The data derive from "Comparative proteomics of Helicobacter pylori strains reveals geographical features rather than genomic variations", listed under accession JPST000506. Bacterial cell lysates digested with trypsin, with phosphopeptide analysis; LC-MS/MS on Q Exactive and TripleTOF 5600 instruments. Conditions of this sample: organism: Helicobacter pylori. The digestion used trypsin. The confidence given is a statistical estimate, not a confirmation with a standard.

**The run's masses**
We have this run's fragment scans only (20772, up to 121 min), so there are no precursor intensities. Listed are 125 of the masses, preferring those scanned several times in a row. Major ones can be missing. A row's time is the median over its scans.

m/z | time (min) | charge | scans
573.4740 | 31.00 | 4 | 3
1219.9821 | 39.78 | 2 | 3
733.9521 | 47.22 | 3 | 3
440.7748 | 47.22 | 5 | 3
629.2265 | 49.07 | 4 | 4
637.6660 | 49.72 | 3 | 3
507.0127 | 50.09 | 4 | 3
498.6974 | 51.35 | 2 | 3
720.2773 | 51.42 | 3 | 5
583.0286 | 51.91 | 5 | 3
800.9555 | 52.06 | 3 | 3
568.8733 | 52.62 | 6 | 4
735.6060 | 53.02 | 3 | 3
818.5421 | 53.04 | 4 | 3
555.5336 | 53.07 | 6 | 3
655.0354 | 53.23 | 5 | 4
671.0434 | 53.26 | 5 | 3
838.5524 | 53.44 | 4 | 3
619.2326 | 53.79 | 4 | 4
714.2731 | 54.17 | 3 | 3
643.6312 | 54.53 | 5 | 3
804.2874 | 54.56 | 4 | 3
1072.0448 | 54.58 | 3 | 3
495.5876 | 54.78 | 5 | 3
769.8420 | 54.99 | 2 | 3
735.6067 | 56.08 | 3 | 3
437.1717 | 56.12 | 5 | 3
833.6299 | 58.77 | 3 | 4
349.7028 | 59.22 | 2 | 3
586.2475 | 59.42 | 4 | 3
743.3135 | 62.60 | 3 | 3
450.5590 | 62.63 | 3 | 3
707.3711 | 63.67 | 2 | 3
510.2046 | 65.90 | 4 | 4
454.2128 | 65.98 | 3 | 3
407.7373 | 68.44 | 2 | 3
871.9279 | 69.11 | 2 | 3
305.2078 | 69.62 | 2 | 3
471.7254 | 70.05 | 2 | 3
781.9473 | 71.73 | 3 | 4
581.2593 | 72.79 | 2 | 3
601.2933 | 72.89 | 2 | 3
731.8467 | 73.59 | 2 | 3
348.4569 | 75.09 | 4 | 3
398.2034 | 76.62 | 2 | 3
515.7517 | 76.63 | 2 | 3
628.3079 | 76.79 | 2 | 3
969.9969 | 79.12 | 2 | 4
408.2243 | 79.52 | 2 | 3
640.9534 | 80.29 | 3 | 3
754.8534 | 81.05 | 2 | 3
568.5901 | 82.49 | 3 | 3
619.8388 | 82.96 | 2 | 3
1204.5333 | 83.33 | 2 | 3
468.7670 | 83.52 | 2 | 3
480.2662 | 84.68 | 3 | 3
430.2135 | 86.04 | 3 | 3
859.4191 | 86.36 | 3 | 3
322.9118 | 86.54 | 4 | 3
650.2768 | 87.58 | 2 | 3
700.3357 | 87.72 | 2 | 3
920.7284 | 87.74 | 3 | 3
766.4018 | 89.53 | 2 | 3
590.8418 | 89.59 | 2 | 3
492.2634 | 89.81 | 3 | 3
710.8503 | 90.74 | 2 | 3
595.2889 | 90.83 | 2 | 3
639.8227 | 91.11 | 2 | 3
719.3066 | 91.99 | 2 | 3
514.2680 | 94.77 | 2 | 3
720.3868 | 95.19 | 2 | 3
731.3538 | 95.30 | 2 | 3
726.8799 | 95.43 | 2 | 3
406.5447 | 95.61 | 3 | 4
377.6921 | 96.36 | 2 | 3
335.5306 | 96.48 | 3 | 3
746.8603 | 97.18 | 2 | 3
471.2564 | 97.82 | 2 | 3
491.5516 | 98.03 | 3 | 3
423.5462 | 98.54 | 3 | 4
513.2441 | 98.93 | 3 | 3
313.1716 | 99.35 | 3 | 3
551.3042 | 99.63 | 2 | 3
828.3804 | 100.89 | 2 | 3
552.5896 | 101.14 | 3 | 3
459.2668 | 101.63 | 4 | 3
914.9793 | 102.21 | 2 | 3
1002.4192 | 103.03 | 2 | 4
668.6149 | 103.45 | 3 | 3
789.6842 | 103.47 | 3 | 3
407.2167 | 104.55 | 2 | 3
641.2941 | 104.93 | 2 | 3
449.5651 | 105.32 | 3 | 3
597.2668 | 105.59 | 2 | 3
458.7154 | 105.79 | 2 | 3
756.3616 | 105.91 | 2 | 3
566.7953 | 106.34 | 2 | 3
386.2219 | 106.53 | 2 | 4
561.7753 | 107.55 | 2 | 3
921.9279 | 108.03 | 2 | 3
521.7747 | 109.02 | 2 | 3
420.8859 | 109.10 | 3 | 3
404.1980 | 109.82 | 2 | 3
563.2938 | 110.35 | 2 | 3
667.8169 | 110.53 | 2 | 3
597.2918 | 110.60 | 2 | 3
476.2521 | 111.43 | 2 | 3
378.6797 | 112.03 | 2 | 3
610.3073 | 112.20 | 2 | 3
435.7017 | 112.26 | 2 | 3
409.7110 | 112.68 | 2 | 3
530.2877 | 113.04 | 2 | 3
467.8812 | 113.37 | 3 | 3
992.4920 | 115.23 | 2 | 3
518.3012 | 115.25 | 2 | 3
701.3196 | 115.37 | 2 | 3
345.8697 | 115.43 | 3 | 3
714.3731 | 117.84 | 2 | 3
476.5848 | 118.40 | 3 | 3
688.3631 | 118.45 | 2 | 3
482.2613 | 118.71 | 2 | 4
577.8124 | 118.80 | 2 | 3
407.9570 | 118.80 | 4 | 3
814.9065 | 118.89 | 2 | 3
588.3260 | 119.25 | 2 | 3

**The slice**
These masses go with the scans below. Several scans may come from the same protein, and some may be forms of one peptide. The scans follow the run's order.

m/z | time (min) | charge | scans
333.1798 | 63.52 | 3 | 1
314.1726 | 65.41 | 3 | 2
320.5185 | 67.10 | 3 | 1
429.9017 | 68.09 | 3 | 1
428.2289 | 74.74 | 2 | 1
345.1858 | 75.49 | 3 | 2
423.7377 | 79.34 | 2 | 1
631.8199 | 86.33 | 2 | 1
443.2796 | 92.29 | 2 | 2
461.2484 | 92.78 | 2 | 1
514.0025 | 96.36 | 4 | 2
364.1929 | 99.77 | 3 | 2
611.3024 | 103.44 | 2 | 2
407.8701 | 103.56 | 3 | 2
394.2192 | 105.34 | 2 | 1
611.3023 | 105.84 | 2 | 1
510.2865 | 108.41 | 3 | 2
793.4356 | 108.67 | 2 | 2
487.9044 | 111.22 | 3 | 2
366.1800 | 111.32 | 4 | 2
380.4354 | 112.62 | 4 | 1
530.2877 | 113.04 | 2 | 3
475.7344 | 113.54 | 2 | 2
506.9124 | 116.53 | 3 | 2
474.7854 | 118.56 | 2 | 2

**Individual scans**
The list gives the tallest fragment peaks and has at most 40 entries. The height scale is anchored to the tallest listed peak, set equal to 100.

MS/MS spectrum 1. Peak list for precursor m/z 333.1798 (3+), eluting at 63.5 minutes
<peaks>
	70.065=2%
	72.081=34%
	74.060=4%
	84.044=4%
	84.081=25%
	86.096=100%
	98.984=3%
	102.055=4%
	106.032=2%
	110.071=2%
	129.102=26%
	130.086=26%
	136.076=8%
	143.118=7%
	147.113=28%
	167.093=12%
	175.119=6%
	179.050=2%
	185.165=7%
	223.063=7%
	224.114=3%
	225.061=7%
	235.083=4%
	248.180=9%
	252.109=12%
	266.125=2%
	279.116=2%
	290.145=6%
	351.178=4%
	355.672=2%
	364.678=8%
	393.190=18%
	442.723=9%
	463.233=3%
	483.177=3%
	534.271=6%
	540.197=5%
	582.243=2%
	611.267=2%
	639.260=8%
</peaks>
Top candidate: IVGH[Carbamidomethyl]AC[Carbamidomethyl]GVK 90%
Source protein: Aconitate hydratase B (acnB, Q9ZL64)
Labelled peaks: 147.113 y1, 74.060 y1^2+, 463.233 y4, 534.271 y5, 364.678 y6^2+, 393.190 y7^2+, 442.723 y8^2+, 129.102 y1-18, 130.086 y1-17, 185.165 a2, 224.114 internal GH[Carbamidomethyl]-28, 252.109 internal GH[Carbamidomethyl], 266.125 internal H[Carbamidomethyl]A, 351.178 internal VGH[Carbamidomethyl], 483.177 internal GH[Carbamidomethyl]AC[Carbamidomethyl], 72.081 imm V, 84.081 imm K-17, 86.096 imm L/I, 110.071 imm H

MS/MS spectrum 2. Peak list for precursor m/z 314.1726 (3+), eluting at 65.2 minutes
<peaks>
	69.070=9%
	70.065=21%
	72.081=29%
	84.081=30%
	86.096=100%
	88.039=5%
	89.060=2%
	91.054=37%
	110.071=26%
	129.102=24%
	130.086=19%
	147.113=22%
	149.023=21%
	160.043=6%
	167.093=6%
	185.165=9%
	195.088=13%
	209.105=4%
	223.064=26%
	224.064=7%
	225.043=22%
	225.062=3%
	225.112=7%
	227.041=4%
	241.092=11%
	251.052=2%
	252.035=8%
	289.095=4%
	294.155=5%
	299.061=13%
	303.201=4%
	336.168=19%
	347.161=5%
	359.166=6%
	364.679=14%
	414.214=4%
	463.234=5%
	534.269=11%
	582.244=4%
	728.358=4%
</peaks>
Compared with scan 1, this peptide measures about 57.02 Da lighter. Shared peaks include scan 1's y1, y4 and y5. Shifted by that mass, divided by the ion's charge: that scan's y6^2+ to 336.168, y7^2+ to 364.679, y8^2+ to 414.214.
Top candidate: IVGHAC[Carbamidomethyl]GVK 99%
Source protein: Aconitate hydratase B (acnB, Q9ZL64)
Labelled peaks: 147.113 y1, 303.201 y3, 463.234 y4, 534.269 y5, 336.168 y6^2+, 728.358 y7, 364.679 y7^2+, 414.214 y8^2+, 129.102 y1-18, 130.086 y1-17, 185.165 a2, 167.093 internal GH-28, 195.088 internal GH, 209.105 internal HA, 289.095 internal AC[Carbamidomethyl]G, 294.155 internal VGH, 72.081 imm V, 84.081 imm K-17, 86.096 imm L/I, 110.071 imm H

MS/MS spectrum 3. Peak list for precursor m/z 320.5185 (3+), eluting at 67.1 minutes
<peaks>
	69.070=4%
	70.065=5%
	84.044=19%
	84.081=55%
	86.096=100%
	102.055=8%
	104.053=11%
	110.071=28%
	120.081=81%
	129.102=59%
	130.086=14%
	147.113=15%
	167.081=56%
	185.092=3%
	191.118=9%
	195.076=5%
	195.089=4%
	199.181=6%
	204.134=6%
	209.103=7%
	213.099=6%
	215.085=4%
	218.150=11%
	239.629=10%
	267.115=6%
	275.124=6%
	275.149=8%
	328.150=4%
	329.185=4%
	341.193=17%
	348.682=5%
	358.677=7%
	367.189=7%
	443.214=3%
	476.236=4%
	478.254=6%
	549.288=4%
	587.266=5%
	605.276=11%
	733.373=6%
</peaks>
Top candidate: LIKEEEAK 99%
Source protein: UPF0323 lipoprotein HP_0232 (HP_0232, O25018) (or a close relative)
Labelled peaks: 147.113 y1, 218.150 y2, 476.236 y4, 605.276 y5, 733.373 y6, 367.189 y6^2+, 129.102 y1-18, 130.086 y1-17, 329.185 y3-18, 587.266 y5-18, 358.677 y6-17^2+, 199.181 a2, 84.044 imm E-18, 84.081 imm K-17, 86.096 imm L/I, 102.055 imm E

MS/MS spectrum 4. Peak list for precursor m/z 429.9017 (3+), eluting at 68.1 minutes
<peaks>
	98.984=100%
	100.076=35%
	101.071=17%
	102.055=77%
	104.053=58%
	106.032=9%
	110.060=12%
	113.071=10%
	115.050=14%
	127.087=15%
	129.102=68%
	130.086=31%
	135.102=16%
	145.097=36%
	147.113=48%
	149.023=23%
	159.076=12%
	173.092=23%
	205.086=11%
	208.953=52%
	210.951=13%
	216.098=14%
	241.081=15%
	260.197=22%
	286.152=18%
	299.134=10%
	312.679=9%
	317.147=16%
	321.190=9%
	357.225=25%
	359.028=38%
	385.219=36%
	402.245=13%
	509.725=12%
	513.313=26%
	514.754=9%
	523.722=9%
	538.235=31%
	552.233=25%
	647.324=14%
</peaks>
Top candidate: REVKQEEEIK 99%
Source protein: Flagellar biosynthesis protein FlhF (flhF, O25679)
Labelled peaks: 147.113 y1, 260.197 y2, 647.324 y5, 286.152 b2, 385.219 b3, 513.313 b4, 321.190 b5^2+, 514.754 b8^2+, 129.102 y1-18, 130.086 y1-17, 312.679 b5-17^2+, 357.225 a3, 101.071 imm Q, 102.055 imm E

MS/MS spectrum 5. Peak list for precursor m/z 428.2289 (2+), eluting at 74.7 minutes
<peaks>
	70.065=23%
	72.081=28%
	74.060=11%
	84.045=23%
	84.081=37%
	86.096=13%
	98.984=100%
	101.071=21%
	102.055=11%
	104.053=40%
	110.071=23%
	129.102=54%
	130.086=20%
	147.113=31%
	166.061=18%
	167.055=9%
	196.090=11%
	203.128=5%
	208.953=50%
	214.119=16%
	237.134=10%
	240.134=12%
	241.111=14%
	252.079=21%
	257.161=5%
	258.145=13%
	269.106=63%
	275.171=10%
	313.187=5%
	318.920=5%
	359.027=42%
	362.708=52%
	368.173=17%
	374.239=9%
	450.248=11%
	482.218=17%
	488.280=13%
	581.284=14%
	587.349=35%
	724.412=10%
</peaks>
Top candidate: MHVNVQK 99%
Source protein: Uncharacterized MscS family protein HP_0415 (HP_0415, O25170)
Labelled peaks: 147.113 y1, 275.171 y2, 374.239 y3, 488.280 y4, 587.349 y5, 724.412 y6, 362.708 y6^2+, 269.106 b2, 368.173 b3, 482.218 b4, 581.284 b5, 129.102 y1-18, 130.086 y1-17, 257.161 y2-18, 258.145 y2-17, 241.111 a2, 214.119 internal VN, 237.134 internal HV, 313.187 internal VNV, 450.248 internal HVNV, 72.081 imm V, 84.045 imm Q-17, 84.081 imm K-17, 101.071 imm Q, 104.053 imm M, 110.071 imm H

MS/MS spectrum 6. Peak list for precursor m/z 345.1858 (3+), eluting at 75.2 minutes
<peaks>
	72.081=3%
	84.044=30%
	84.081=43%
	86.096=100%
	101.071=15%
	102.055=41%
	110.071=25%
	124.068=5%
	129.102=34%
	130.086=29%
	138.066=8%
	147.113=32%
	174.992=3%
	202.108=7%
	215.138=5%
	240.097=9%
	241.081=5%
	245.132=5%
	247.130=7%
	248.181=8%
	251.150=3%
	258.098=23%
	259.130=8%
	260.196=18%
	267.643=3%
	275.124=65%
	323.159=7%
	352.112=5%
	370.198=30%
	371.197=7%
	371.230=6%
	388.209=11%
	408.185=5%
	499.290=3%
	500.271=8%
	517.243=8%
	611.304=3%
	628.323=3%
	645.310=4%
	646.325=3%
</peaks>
Top candidate: HHLEQELK 99%
Source protein: Peptidase S41 (B0X56_03870, A0ABD6QXG8)
Labelled peaks: 147.113 y1, 260.196 y2, 275.124 b2, 138.066 b2^2+, 388.209 b3, 259.130 b4^2+, 645.310 b5, 323.159 b5^2+, 129.102 y1-18, 130.086 y1-17, 371.230 y3-18, 499.290 y4-18, 500.271 y4-17, 628.323 y5-18, 370.198 b3-18, 247.130 a2, 251.150 internal HL, 84.044 imm E-18, 84.081 imm K-17, 86.096 imm L/I, 101.071 imm Q, 102.055 imm E, 110.071 imm H

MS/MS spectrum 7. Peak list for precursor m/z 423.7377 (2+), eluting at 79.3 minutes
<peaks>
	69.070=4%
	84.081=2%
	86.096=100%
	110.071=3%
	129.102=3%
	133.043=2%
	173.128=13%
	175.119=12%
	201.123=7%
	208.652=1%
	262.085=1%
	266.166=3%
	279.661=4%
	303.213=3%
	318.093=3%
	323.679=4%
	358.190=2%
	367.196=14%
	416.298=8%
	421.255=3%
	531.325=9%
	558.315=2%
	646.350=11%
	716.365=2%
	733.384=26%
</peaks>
Top candidate: ISDDIKR 99%
Source protein: CagC protein (cagC, E0WJD6)
Labelled peaks: 175.119 y1, 303.213 y2, 416.298 y3, 531.325 y4, 266.166 y4^2+, 646.350 y5, 323.679 y5^2+, 733.384 y6, 367.196 y6^2+, 201.123 b2, 358.190 y6-18^2+, 173.128 a2, 318.093 internal SDD, 84.081 imm K-17, 86.096 imm L/I

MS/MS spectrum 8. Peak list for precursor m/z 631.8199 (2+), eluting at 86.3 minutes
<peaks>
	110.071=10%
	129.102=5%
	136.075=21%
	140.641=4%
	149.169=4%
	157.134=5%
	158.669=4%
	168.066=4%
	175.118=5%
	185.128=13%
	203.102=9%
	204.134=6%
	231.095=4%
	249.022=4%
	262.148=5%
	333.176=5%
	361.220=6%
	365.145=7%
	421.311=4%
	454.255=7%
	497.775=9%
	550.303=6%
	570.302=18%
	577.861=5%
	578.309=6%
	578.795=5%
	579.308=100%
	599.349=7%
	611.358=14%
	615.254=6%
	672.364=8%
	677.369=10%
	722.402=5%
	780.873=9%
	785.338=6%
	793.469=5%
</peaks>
Top candidate: unknown

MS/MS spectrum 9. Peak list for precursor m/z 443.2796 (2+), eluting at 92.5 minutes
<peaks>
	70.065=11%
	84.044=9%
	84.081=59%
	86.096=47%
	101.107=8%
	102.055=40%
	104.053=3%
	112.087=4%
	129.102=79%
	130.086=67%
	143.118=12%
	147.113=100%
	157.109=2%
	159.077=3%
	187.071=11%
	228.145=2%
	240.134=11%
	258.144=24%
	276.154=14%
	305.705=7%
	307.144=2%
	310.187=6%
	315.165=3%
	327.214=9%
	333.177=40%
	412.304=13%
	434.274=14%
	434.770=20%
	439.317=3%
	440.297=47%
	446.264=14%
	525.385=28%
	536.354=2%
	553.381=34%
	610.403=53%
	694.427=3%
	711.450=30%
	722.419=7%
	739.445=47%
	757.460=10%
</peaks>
Top candidate: RAVIIGEK 99%
Source protein: a variant or close relative of Peptidase S41 (B0X56_03870, A0ABD6QXG8)
Labelled peaks: 147.113 y1, 276.154 y2, 333.177 y3, 446.264 y4, 228.145 b2, 327.214 b3, 440.297 b4, 553.381 b5, 610.403 b6, 305.705 b6^2+, 739.445 b7, 129.102 y1-18, 130.086 y1-17, 258.144 y2-18, 315.165 y3-18, 310.187 b3-17, 536.354 b5-17, 722.419 b7-17, 412.304 a4, 525.385 a5, 711.450 a7, 434.274 parent-18^2+, 434.770 parent-17^2+, 159.077 internal GE-28, 187.071 internal GE, 84.044 imm E-18, 84.081 imm K-17, 86.096 imm L/I, 101.107 imm K, 102.055 imm E, 112.087 imm R-17

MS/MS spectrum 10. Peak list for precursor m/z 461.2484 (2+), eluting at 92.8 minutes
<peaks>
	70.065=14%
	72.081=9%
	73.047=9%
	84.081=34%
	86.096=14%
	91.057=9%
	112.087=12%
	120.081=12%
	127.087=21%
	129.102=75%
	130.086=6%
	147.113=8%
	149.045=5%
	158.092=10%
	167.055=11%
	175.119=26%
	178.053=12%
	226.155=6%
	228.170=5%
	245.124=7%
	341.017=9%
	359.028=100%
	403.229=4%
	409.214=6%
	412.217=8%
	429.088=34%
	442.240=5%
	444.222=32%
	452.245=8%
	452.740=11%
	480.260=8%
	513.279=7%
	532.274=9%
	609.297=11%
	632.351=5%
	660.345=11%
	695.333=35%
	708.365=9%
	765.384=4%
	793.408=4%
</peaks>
Top candidate: [Carbamidomethyl]-RVEAFSR 65%
Source protein: Peptidase S41 (B0X56_03870, A0ABD6QXG8), if the peptide is right
Labelled peaks: 175.119 y1, 409.214 y3, 480.260 y4, 609.297 y5, 708.365 y6, 442.240 b3, 513.279 b4, 660.345 b5, 158.092 y1-17, 245.124 y2-17, 632.351 a5, 452.245 parent-18^2+, 72.081 imm V, 112.087 imm R-17, 120.081 imm F

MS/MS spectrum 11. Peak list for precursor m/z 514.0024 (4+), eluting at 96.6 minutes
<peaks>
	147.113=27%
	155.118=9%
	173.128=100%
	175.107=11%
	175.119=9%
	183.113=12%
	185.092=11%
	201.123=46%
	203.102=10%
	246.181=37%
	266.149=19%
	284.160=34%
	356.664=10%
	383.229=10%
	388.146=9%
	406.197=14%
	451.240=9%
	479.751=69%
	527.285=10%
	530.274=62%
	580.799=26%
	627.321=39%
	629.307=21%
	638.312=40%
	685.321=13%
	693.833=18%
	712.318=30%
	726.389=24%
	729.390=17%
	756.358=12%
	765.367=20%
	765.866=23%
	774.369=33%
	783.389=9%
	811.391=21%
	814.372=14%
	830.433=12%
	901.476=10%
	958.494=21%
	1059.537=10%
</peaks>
Top candidate: not identified

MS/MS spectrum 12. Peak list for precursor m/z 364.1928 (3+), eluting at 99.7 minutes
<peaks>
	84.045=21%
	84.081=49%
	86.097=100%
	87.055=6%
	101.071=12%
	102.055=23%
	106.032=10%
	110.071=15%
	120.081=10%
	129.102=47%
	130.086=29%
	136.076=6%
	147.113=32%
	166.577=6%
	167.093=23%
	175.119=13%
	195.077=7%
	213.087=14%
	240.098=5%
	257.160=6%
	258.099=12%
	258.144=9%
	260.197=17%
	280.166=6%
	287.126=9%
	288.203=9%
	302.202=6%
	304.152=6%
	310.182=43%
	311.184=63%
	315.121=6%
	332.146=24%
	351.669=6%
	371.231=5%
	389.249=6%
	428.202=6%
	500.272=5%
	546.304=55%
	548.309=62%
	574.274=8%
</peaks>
Top candidate: [Carbamidomethyl]-HHLEQELK 30%; or HH[Carbamidomethyl]LEQELK 25%; or H[Carbamidomethyl]HLEQELK 20%
The doubt is over which residue is modified.
Source protein: Peptidase S41 (B0X56_03870, A0ABD6QXG8), if the peptide is right
Labelled peaks for the leading candidate: 147.113 y1, 260.197 y2, 332.146 b2, 166.577 b2^2+, 574.274 b4, 351.669 b5^2+, 129.102 y1-18, 130.086 y1-17, 371.231 y3-18, 500.272 y4-17, 167.093 a1, 304.152 a2, 84.045 imm E-18, 84.081 imm K-17, 86.097 imm L/I, 101.071 imm Q, 102.055 imm E, 110.071 imm H

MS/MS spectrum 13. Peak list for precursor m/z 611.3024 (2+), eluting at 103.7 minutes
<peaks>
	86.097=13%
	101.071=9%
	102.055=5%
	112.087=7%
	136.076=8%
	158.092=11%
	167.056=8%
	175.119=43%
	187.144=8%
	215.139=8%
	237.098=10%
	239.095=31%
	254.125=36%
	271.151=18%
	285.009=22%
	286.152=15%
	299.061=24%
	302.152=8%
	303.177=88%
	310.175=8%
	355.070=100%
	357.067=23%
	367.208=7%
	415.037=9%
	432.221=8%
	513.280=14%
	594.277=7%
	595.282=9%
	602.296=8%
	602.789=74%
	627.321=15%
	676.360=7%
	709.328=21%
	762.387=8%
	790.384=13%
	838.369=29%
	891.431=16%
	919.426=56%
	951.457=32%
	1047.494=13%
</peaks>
Top candidate: NRIENYEQR 99%
Source protein: Aconitate hydratase B (acnB, Q9ZL64)
Labelled peaks: 175.119 y1, 303.177 y2, 432.221 y3, 595.282 y4, 709.328 y5, 838.369 y6, 951.457 y7, 271.151 b2, 513.280 b4, 627.321 b5, 790.384 b6, 919.426 b7, 1047.494 b8, 158.092 y1-17, 286.152 y2-17, 254.125 b2-17, 367.208 b3-17, 762.387 a6, 891.431 a7, 602.296 parent-18^2+, 602.789 parent-17^2+, 86.097 imm L/I, 101.071 imm Q, 102.055 imm E, 112.087 imm R-17, 136.076 imm Y

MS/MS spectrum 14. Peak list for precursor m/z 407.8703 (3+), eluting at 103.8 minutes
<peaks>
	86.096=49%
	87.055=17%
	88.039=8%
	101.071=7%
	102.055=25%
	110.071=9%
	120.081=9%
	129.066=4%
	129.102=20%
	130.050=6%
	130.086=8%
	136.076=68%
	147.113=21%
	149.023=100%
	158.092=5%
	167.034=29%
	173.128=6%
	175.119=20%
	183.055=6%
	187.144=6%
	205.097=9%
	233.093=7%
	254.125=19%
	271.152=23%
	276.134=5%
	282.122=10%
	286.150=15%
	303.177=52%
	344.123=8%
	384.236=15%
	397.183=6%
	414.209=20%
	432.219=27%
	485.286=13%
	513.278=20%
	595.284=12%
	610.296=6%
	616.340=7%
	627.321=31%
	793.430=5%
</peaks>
The same neutral mass as scan 13, at another charge and at about the same time. Shared peaks include that scan's b2, b4, b5, y1, y2, y3 and y4.
Top candidate: NRIENYEQR 99%
Source protein: Aconitate hydratase B (acnB, Q9ZL64)
Labelled peaks: 175.119 y1, 303.177 y2, 432.219 y3, 595.284 y4, 271.152 b2, 384.236 b3, 513.278 b4, 627.321 b5, 158.092 y1-17, 286.150 y2-17, 414.209 y3-18, 254.125 b2-17, 610.296 b5-17, 87.055 a1, 485.286 a4, 86.096 imm L/I, 101.071 imm Q, 102.055 imm E, 136.076 imm Y

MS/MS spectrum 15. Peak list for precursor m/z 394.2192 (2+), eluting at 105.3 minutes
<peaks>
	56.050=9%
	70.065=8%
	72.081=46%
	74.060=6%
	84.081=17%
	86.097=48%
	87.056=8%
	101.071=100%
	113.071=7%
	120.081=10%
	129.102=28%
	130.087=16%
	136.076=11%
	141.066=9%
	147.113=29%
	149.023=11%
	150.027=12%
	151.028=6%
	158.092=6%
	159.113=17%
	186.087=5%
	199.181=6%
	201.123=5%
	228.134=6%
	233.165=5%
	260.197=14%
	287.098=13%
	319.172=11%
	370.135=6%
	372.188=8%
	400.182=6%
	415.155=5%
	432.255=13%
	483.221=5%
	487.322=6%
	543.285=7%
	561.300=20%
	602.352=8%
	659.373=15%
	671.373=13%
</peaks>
Top candidate: [Carbamidomethyl]-AGDNILK 85%
Source protein: a variant or close relative of Peptidase S41 (B0X56_03870, A0ABD6QXG8)
Labelled peaks: 147.113 y1, 260.197 y2, 487.322 y4, 602.352 y5, 659.373 y6, 186.087 b2, 415.155 b4, 129.102 y1-18, 130.087 y1-17, 101.071 a1, 158.092 a2, 228.134 internal NI, 287.098 internal GDN, 400.182 internal GDNI, 84.081 imm K-17, 86.097 imm L/I, 87.056 imm N

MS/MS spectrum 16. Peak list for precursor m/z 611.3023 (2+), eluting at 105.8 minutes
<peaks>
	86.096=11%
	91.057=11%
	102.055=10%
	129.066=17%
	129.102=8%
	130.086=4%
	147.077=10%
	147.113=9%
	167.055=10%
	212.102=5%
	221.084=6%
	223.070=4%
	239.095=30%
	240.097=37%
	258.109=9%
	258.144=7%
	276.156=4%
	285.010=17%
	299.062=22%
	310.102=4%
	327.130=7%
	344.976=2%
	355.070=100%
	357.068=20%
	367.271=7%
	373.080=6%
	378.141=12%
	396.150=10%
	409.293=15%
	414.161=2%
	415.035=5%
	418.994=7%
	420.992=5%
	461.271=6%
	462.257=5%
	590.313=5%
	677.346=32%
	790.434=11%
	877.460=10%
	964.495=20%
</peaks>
Top candidate: EQSSLSQSVQ[Deamidated]K 95%
Source protein: UPF0323 lipoprotein HP_0232 (HP_0232, O25018) (or a close relative)
Labelled peaks: 147.113 y1, 276.156 y2, 462.257 y4, 590.313 y5, 677.346 y6, 790.434 y7, 877.460 y8, 964.495 y9, 258.109 b2, 129.102 y1-18, 130.086 y1-17, 258.144 y2-18, 240.097 b2-18, 327.130 b3-18, 414.161 b4-18, 102.055 a1, 86.096 imm L/I

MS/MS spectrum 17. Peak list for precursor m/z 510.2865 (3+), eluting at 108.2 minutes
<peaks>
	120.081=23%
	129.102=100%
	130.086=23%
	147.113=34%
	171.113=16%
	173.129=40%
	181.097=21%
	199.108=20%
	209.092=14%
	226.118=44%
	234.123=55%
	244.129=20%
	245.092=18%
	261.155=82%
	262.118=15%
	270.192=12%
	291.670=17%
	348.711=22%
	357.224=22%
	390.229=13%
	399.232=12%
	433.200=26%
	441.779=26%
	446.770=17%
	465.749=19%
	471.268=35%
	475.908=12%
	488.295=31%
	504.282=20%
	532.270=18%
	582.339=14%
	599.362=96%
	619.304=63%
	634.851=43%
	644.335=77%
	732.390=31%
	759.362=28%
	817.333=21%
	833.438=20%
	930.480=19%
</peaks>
Top candidate: RLSNKPTISVGDNK 99%
Source protein: Malonyl CoA-acyl carrier protein transacylase (BB432_01315, A0AAX0RLB7)
Labelled peaks: 147.113 y1, 261.155 y2, 433.200 y4, 532.270 y5, 619.304 y6, 732.390 y7, 833.438 y8, 930.480 y9, 465.749 y9^2+, 270.192 b2, 357.224 b3, 471.268 b4, 599.362 b5, 348.711 b6^2+, 399.232 b7^2+, 634.851 b12^2+, 129.102 y1-18, 130.086 y1-17, 244.129 y2-17, 582.339 b5-17, 291.670 b5-17^2+, 390.229 b7-18^2+, 446.770 b8-18^2+, 504.282 parent-18^3+, 171.113 internal PT-28, 181.097 internal PT-18, 199.108 internal PT

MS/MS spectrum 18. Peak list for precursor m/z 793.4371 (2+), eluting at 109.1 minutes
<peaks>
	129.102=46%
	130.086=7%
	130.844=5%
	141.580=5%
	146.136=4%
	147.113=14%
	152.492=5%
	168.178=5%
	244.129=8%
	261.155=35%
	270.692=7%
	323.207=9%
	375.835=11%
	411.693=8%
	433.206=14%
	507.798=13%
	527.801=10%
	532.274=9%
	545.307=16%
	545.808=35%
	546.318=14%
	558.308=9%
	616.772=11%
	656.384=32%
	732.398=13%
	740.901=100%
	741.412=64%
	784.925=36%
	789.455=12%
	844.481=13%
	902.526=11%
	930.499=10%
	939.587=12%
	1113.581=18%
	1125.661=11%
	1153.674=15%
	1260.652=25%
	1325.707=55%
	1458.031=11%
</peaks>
Top candidate: RLSNK[Carbamidomethyl]PTISVGDNK 25%; or [Carbamidomethyl]-RLSNKPTISVGDNK 10%
The doubt is over which residue is modified.
Source protein: Malonyl CoA-acyl carrier protein transacylase (BB432_01315, A0AAX0RLB7), if the peptide is right
Labelled peaks for the leading candidate: 147.113 y1, 261.155 y2, 433.206 y4, 532.274 y5, 732.398 y7, 930.499 y9, 558.308 y10^2+, 656.384 b5, 527.801 b9^2+, 1153.674 b10, 1325.707 b12, 129.102 y1-18, 130.086 y1-17, 244.129 y2-17, 784.925 parent-17^2+

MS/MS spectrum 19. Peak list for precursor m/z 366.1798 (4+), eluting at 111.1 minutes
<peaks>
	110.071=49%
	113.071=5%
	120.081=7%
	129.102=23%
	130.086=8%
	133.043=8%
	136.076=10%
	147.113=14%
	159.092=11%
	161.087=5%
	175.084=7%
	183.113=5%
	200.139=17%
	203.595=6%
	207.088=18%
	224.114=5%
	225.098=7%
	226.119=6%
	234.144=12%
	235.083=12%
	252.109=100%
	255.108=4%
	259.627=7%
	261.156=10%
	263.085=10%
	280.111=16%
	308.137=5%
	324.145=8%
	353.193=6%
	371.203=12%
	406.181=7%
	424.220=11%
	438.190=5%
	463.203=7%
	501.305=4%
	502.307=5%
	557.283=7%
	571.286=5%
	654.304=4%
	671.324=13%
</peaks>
Top candidate: HNPGGTNINWHSK 99%
Source protein: Hop family outer membrane protein HopE (hopE, A0A0L6D671)
Labelled peaks: 147.113 y1, 234.144 y2, 371.203 y3, 557.283 y4, 671.324 y5, 252.109 b2, 175.084 b3^2+, 406.181 b4, 203.595 b4^2+, 463.203 b5, 129.102 y1-18, 130.086 y1-17, 353.193 y3-18, 654.304 y5-17, 235.083 b2-17, 224.114 a2, 207.088 internal HS-18, 225.098 internal HS, 324.145 internal WH, 438.190 internal NWH, 110.071 imm H, 159.092 imm W

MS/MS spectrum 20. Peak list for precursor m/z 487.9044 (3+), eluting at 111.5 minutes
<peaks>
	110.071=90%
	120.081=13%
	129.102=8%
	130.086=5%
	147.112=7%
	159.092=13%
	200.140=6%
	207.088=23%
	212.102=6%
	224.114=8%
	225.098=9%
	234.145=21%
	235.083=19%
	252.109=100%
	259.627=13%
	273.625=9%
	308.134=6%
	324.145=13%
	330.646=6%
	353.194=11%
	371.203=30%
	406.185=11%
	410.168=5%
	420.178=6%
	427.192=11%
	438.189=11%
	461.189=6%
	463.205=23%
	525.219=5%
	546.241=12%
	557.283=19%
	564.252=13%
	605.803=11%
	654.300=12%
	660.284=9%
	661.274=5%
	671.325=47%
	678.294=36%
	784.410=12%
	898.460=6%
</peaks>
The same neutral mass as scan 19, at another charge and at about the same time. Recurring here: scan 19's b2, b4, b5, y1, y2, y3, y4 and y5.
Top candidate: HNPGGTNINWHSK 99%
Source protein: Hop family outer membrane protein HopE (hopE, A0A0L6D671)
Labelled peaks: 147.112 y1, 234.145 y2, 371.203 y3, 557.283 y4, 671.325 y5, 784.410 y6, 898.460 y7, 605.803 y11^2+, 252.109 b2, 406.185 b4, 463.205 b5, 564.252 b6, 678.294 b7, 129.102 y1-18, 130.086 y1-17, 353.194 y3-18, 654.300 y5-17, 235.083 b2-17, 546.241 b6-18, 273.625 b6-18^2+, 660.284 b7-18, 661.274 b7-17, 330.646 b7-18^2+, 224.114 a2, 207.088 internal HS-18, 212.102 internal NP, 225.098 internal HS, 324.145 internal WH, 427.192 internal PGGTN, 438.189 internal NWH, 525.219 internal NWHS, 110.071 imm H, 159.092 imm W

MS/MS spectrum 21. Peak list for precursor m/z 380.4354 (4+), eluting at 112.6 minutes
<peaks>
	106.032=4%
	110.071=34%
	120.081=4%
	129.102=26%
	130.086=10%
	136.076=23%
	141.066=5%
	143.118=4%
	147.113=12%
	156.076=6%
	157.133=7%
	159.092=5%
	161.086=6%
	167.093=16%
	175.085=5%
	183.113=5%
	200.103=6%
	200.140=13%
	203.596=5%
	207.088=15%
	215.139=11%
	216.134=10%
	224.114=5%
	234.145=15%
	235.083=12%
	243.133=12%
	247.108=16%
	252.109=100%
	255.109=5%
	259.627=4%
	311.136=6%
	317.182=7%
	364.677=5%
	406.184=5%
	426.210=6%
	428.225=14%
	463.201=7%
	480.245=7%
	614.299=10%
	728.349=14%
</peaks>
Compared with scan 20, the neutral mass is about 57.02 Da heavier. Recurring here: that scan's b2, b4, b5, y1 and y2. Moved by the same mass: that scan's y3 to 428.225, y4 to 614.299, y5 to 728.349.
Top candidate: HNPGGTNINWH[Carbamidomethyl]SK 90%
Source protein: Hop family outer membrane protein HopE (hopE, A0A0L6D671)
Labelled peaks: 147.113 y1, 234.145 y2, 428.225 y3, 614.299 y4, 728.349 y5, 364.677 y5^2+, 252.109 b2, 175.085 b3^2+, 406.184 b4, 203.596 b4^2+, 463.201 b5, 129.102 y1-18, 130.086 y1-17, 216.134 y2-18, 235.083 b2-17, 224.114 a2, 110.071 imm H, 159.092 imm W

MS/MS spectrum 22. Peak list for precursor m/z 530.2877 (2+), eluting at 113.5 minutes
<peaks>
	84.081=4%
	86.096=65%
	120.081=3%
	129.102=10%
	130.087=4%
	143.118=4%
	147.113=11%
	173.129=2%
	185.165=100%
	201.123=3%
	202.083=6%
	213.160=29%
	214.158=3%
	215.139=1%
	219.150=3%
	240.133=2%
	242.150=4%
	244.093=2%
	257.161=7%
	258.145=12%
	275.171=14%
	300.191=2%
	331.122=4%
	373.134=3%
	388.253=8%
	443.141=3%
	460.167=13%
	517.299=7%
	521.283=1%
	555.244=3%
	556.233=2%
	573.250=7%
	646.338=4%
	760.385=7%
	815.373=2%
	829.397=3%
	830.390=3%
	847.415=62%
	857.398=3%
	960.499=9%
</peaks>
Top candidate: VLSNEEIQK 99%
Source protein: UPF0323 lipoprotein HP_0232 (HP_0232, O25018) (or a close relative)
Labelled peaks: 147.113 y1, 275.171 y2, 388.253 y3, 517.299 y4, 646.338 y5, 760.385 y6, 847.415 y7, 960.499 y8, 213.160 b2, 300.191 b3, 129.102 y1-18, 130.087 y1-17, 257.161 y2-18, 258.145 y2-17, 829.397 y7-18, 830.390 y7-17, 185.165 a2, 521.283 parent-18^2+, 173.129 internal LS-28, 201.123 internal LS, 202.083 internal SN, 242.150 internal IQ, 244.093 internal NE, 331.122 internal SNE, 373.134 internal NEE, 460.167 internal SNEE, 84.081 imm K-17, 86.096 imm L/I

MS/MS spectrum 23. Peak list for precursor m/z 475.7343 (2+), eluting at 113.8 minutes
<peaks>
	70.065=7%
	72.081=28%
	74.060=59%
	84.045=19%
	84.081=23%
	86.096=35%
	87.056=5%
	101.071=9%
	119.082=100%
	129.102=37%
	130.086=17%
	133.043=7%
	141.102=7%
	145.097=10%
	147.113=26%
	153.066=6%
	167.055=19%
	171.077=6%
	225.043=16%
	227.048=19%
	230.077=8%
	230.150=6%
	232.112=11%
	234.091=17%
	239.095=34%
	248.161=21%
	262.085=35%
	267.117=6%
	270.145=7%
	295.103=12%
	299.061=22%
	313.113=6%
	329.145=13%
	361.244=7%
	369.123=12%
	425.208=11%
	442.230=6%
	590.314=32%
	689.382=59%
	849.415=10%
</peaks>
Top candidate: TC[Carbamidomethyl]VDNLTK 99%
Source protein: Methyl-accepting chemotaxis protein (TlpA) (A0A6F8EBP9)
Labelled peaks: 147.113 y1, 248.161 y2, 361.244 y3, 590.314 y5, 689.382 y6, 849.415 y7, 425.208 y7^2+, 262.085 b2, 129.102 y1-18, 130.086 y1-17, 230.150 y2-18, 74.060 a1, 234.091 a2, 230.077 internal DN, 329.145 internal VDN, 442.230 internal VDNL, 72.081 imm V, 84.081 imm K-17, 86.096 imm L/I, 87.056 imm N, 133.043 imm C(cam)

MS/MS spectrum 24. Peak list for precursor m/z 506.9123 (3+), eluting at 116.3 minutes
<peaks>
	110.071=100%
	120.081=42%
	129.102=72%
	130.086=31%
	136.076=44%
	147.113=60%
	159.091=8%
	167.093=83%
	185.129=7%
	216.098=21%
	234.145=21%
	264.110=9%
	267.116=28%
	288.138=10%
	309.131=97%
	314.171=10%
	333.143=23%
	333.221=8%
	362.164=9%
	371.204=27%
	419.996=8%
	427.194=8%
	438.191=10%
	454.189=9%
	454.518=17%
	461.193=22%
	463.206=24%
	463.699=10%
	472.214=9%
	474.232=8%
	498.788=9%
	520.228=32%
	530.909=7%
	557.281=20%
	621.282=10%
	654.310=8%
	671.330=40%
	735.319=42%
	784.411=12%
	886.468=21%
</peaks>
Relative to scan 20, this peptide measures about 57.02 Da heavier. Shared peaks include scan 20's y1, y2, y3, y4, y5 and y6. Moved by the same mass: scan 20's b2 to 309.131, b4 to 463.206, b5 to 520.228, b7 to 735.319.
Top candidate: [Carbamidomethyl]-HNPGGTNINWHSK 60%; or H[Carbamidomethyl]NPGGTNINWHSK 15%
The doubt is over which residue is modified.
Source protein: Hop family outer membrane protein HopE (hopE, A0A0L6D671), if the peptide is right
Labelled peaks for the leading candidate: 147.113 y1, 234.145 y2, 371.204 y3, 557.281 y4, 671.330 y5, 784.411 y6, 309.131 b2, 463.206 b4, 520.228 b5, 735.319 b7, 129.102 y1-18, 130.086 y1-17, 167.093 a1, 216.098 internal TN, 427.194 internal PGGTN, 438.191 internal NWH, 110.071 imm H, 159.091 imm W

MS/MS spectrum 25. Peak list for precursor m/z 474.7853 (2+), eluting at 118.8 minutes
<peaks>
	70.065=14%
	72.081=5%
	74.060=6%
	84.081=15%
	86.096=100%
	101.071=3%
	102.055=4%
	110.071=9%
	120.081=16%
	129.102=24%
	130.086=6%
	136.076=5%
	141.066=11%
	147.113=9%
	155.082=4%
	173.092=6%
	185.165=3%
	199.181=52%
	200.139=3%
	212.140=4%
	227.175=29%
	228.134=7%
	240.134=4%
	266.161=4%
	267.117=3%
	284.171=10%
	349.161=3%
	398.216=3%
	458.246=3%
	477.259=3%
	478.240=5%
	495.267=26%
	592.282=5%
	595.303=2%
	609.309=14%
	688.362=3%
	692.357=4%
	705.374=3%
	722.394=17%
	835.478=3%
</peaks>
Top candidate: LLINPNHK 99%
Source protein: Methyl-accepting chemotaxis protein (TlpA) (A0A6F8EBP9)
Labelled peaks: 147.113 y1, 284.171 y2, 398.216 y3, 495.267 y4, 609.309 y5, 722.394 y6, 835.478 y7, 227.175 b2, 129.102 y1-18, 130.086 y1-17, 266.161 y2-18, 477.259 y4-18, 478.240 y4-17, 592.282 y5-17, 705.374 y6-17, 199.181 a2, 200.139 internal IN-28, 228.134 internal IN, 349.161 internal PNH, 70.065 imm P, 84.081 imm K-17, 86.096 imm L/I, 110.071 imm H

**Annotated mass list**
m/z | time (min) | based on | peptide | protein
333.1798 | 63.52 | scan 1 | IVGH[Carbamidomethyl]AC[Carbamidomethyl]GVK | acnB
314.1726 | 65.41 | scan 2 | IVGHAC[Carbamidomethyl]GVK | acnB
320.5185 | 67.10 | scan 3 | LIKEEEAK | HP_0232 (or a close relative)
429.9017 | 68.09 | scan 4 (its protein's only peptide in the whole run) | REVKQEEEIK | flhF (rests on one peptide)
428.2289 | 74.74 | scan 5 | MHVNVQK | HP_0415
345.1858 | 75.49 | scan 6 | HHLEQELK | Peptidase S41 (A0ABD6QXG8)
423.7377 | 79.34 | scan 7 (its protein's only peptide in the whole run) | ISDDIKR | cagC (rests on one peptide)
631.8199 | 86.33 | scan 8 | unknown | -
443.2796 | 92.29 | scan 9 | RAVIIGEK | a variant or close relative of Peptidase S41 (A0ABD6QXG8)
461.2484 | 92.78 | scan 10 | [Carbamidomethyl]-RVEAFSR (uncertain) | Peptidase S41 (A0ABD6QXG8), if the peptide is right
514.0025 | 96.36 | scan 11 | unknown | -
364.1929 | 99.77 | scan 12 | [Carbamidomethyl]-HHLEQELK (only a guess) | Peptidase S41 (A0ABD6QXG8), if the peptide is right
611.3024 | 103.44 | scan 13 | NRIENYEQR | acnB
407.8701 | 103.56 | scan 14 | NRIENYEQR | acnB
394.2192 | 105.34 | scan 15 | [Carbamidomethyl]-AGDNILK | a variant or close relative of Peptidase S41 (A0ABD6QXG8)
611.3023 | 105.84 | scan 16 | EQSSLSQSVQ[Deamidated]K | HP_0232 (or a close relative)
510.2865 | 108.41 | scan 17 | RLSNKPTISVGDNK | Malonyl CoA-acyl carrier protein transacylase (A0AAX0RLB7)
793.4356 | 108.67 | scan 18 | RLSNK[Carbamidomethyl]PTISVGDNK (only a guess) | Malonyl CoA-acyl carrier protein transacylase (A0AAX0RLB7), if the peptide is right
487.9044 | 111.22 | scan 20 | HNPGGTNINWHSK | hopE
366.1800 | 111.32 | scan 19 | HNPGGTNINWHSK | hopE
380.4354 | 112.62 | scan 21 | HNPGGTNINWH[Carbamidomethyl]SK | hopE
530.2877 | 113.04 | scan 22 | VLSNEEIQK | HP_0232 (or a close relative)
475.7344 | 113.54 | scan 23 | TC[Carbamidomethyl]VDNLTK | Methyl-accepting chemotaxis protein (TlpA) (A0A6F8EBP9)
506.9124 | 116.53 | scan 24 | [Carbamidomethyl]-HNPGGTNINWHSK (uncertain) | hopE, if the peptide is right
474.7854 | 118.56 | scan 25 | LLINPNHK | Methyl-accepting chemotaxis protein (TlpA) (A0A6F8EBP9)

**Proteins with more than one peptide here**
- Scans 1, 2, 13 and 14: 2 peptides of Aconitate hydratase B (acnB, Q9ZL64). These scans cover residues 207-215 and 379-387 of its 852 residues.
- Scans 3, 16 and 22: 3 peptides of UPF0323 lipoprotein HP_0232 (HP_0232, O25018). These scans cover residues 38-48 and 86-102 of its 215 residues. Each could also come from a close relative.
- Scans 6, 9 and 15: 3 peptides of Peptidase S41 (B0X56_03870, A0ABD6QXG8) or of its close relatives. Scans 10 and 12 may belong here too.
- Scans 23 and 25: 2 peptides of Methyl-accepting chemotaxis protein (TlpA) (A0A6F8EBP9). These scans cover residues 149-156 and 437-444 of its 612 residues.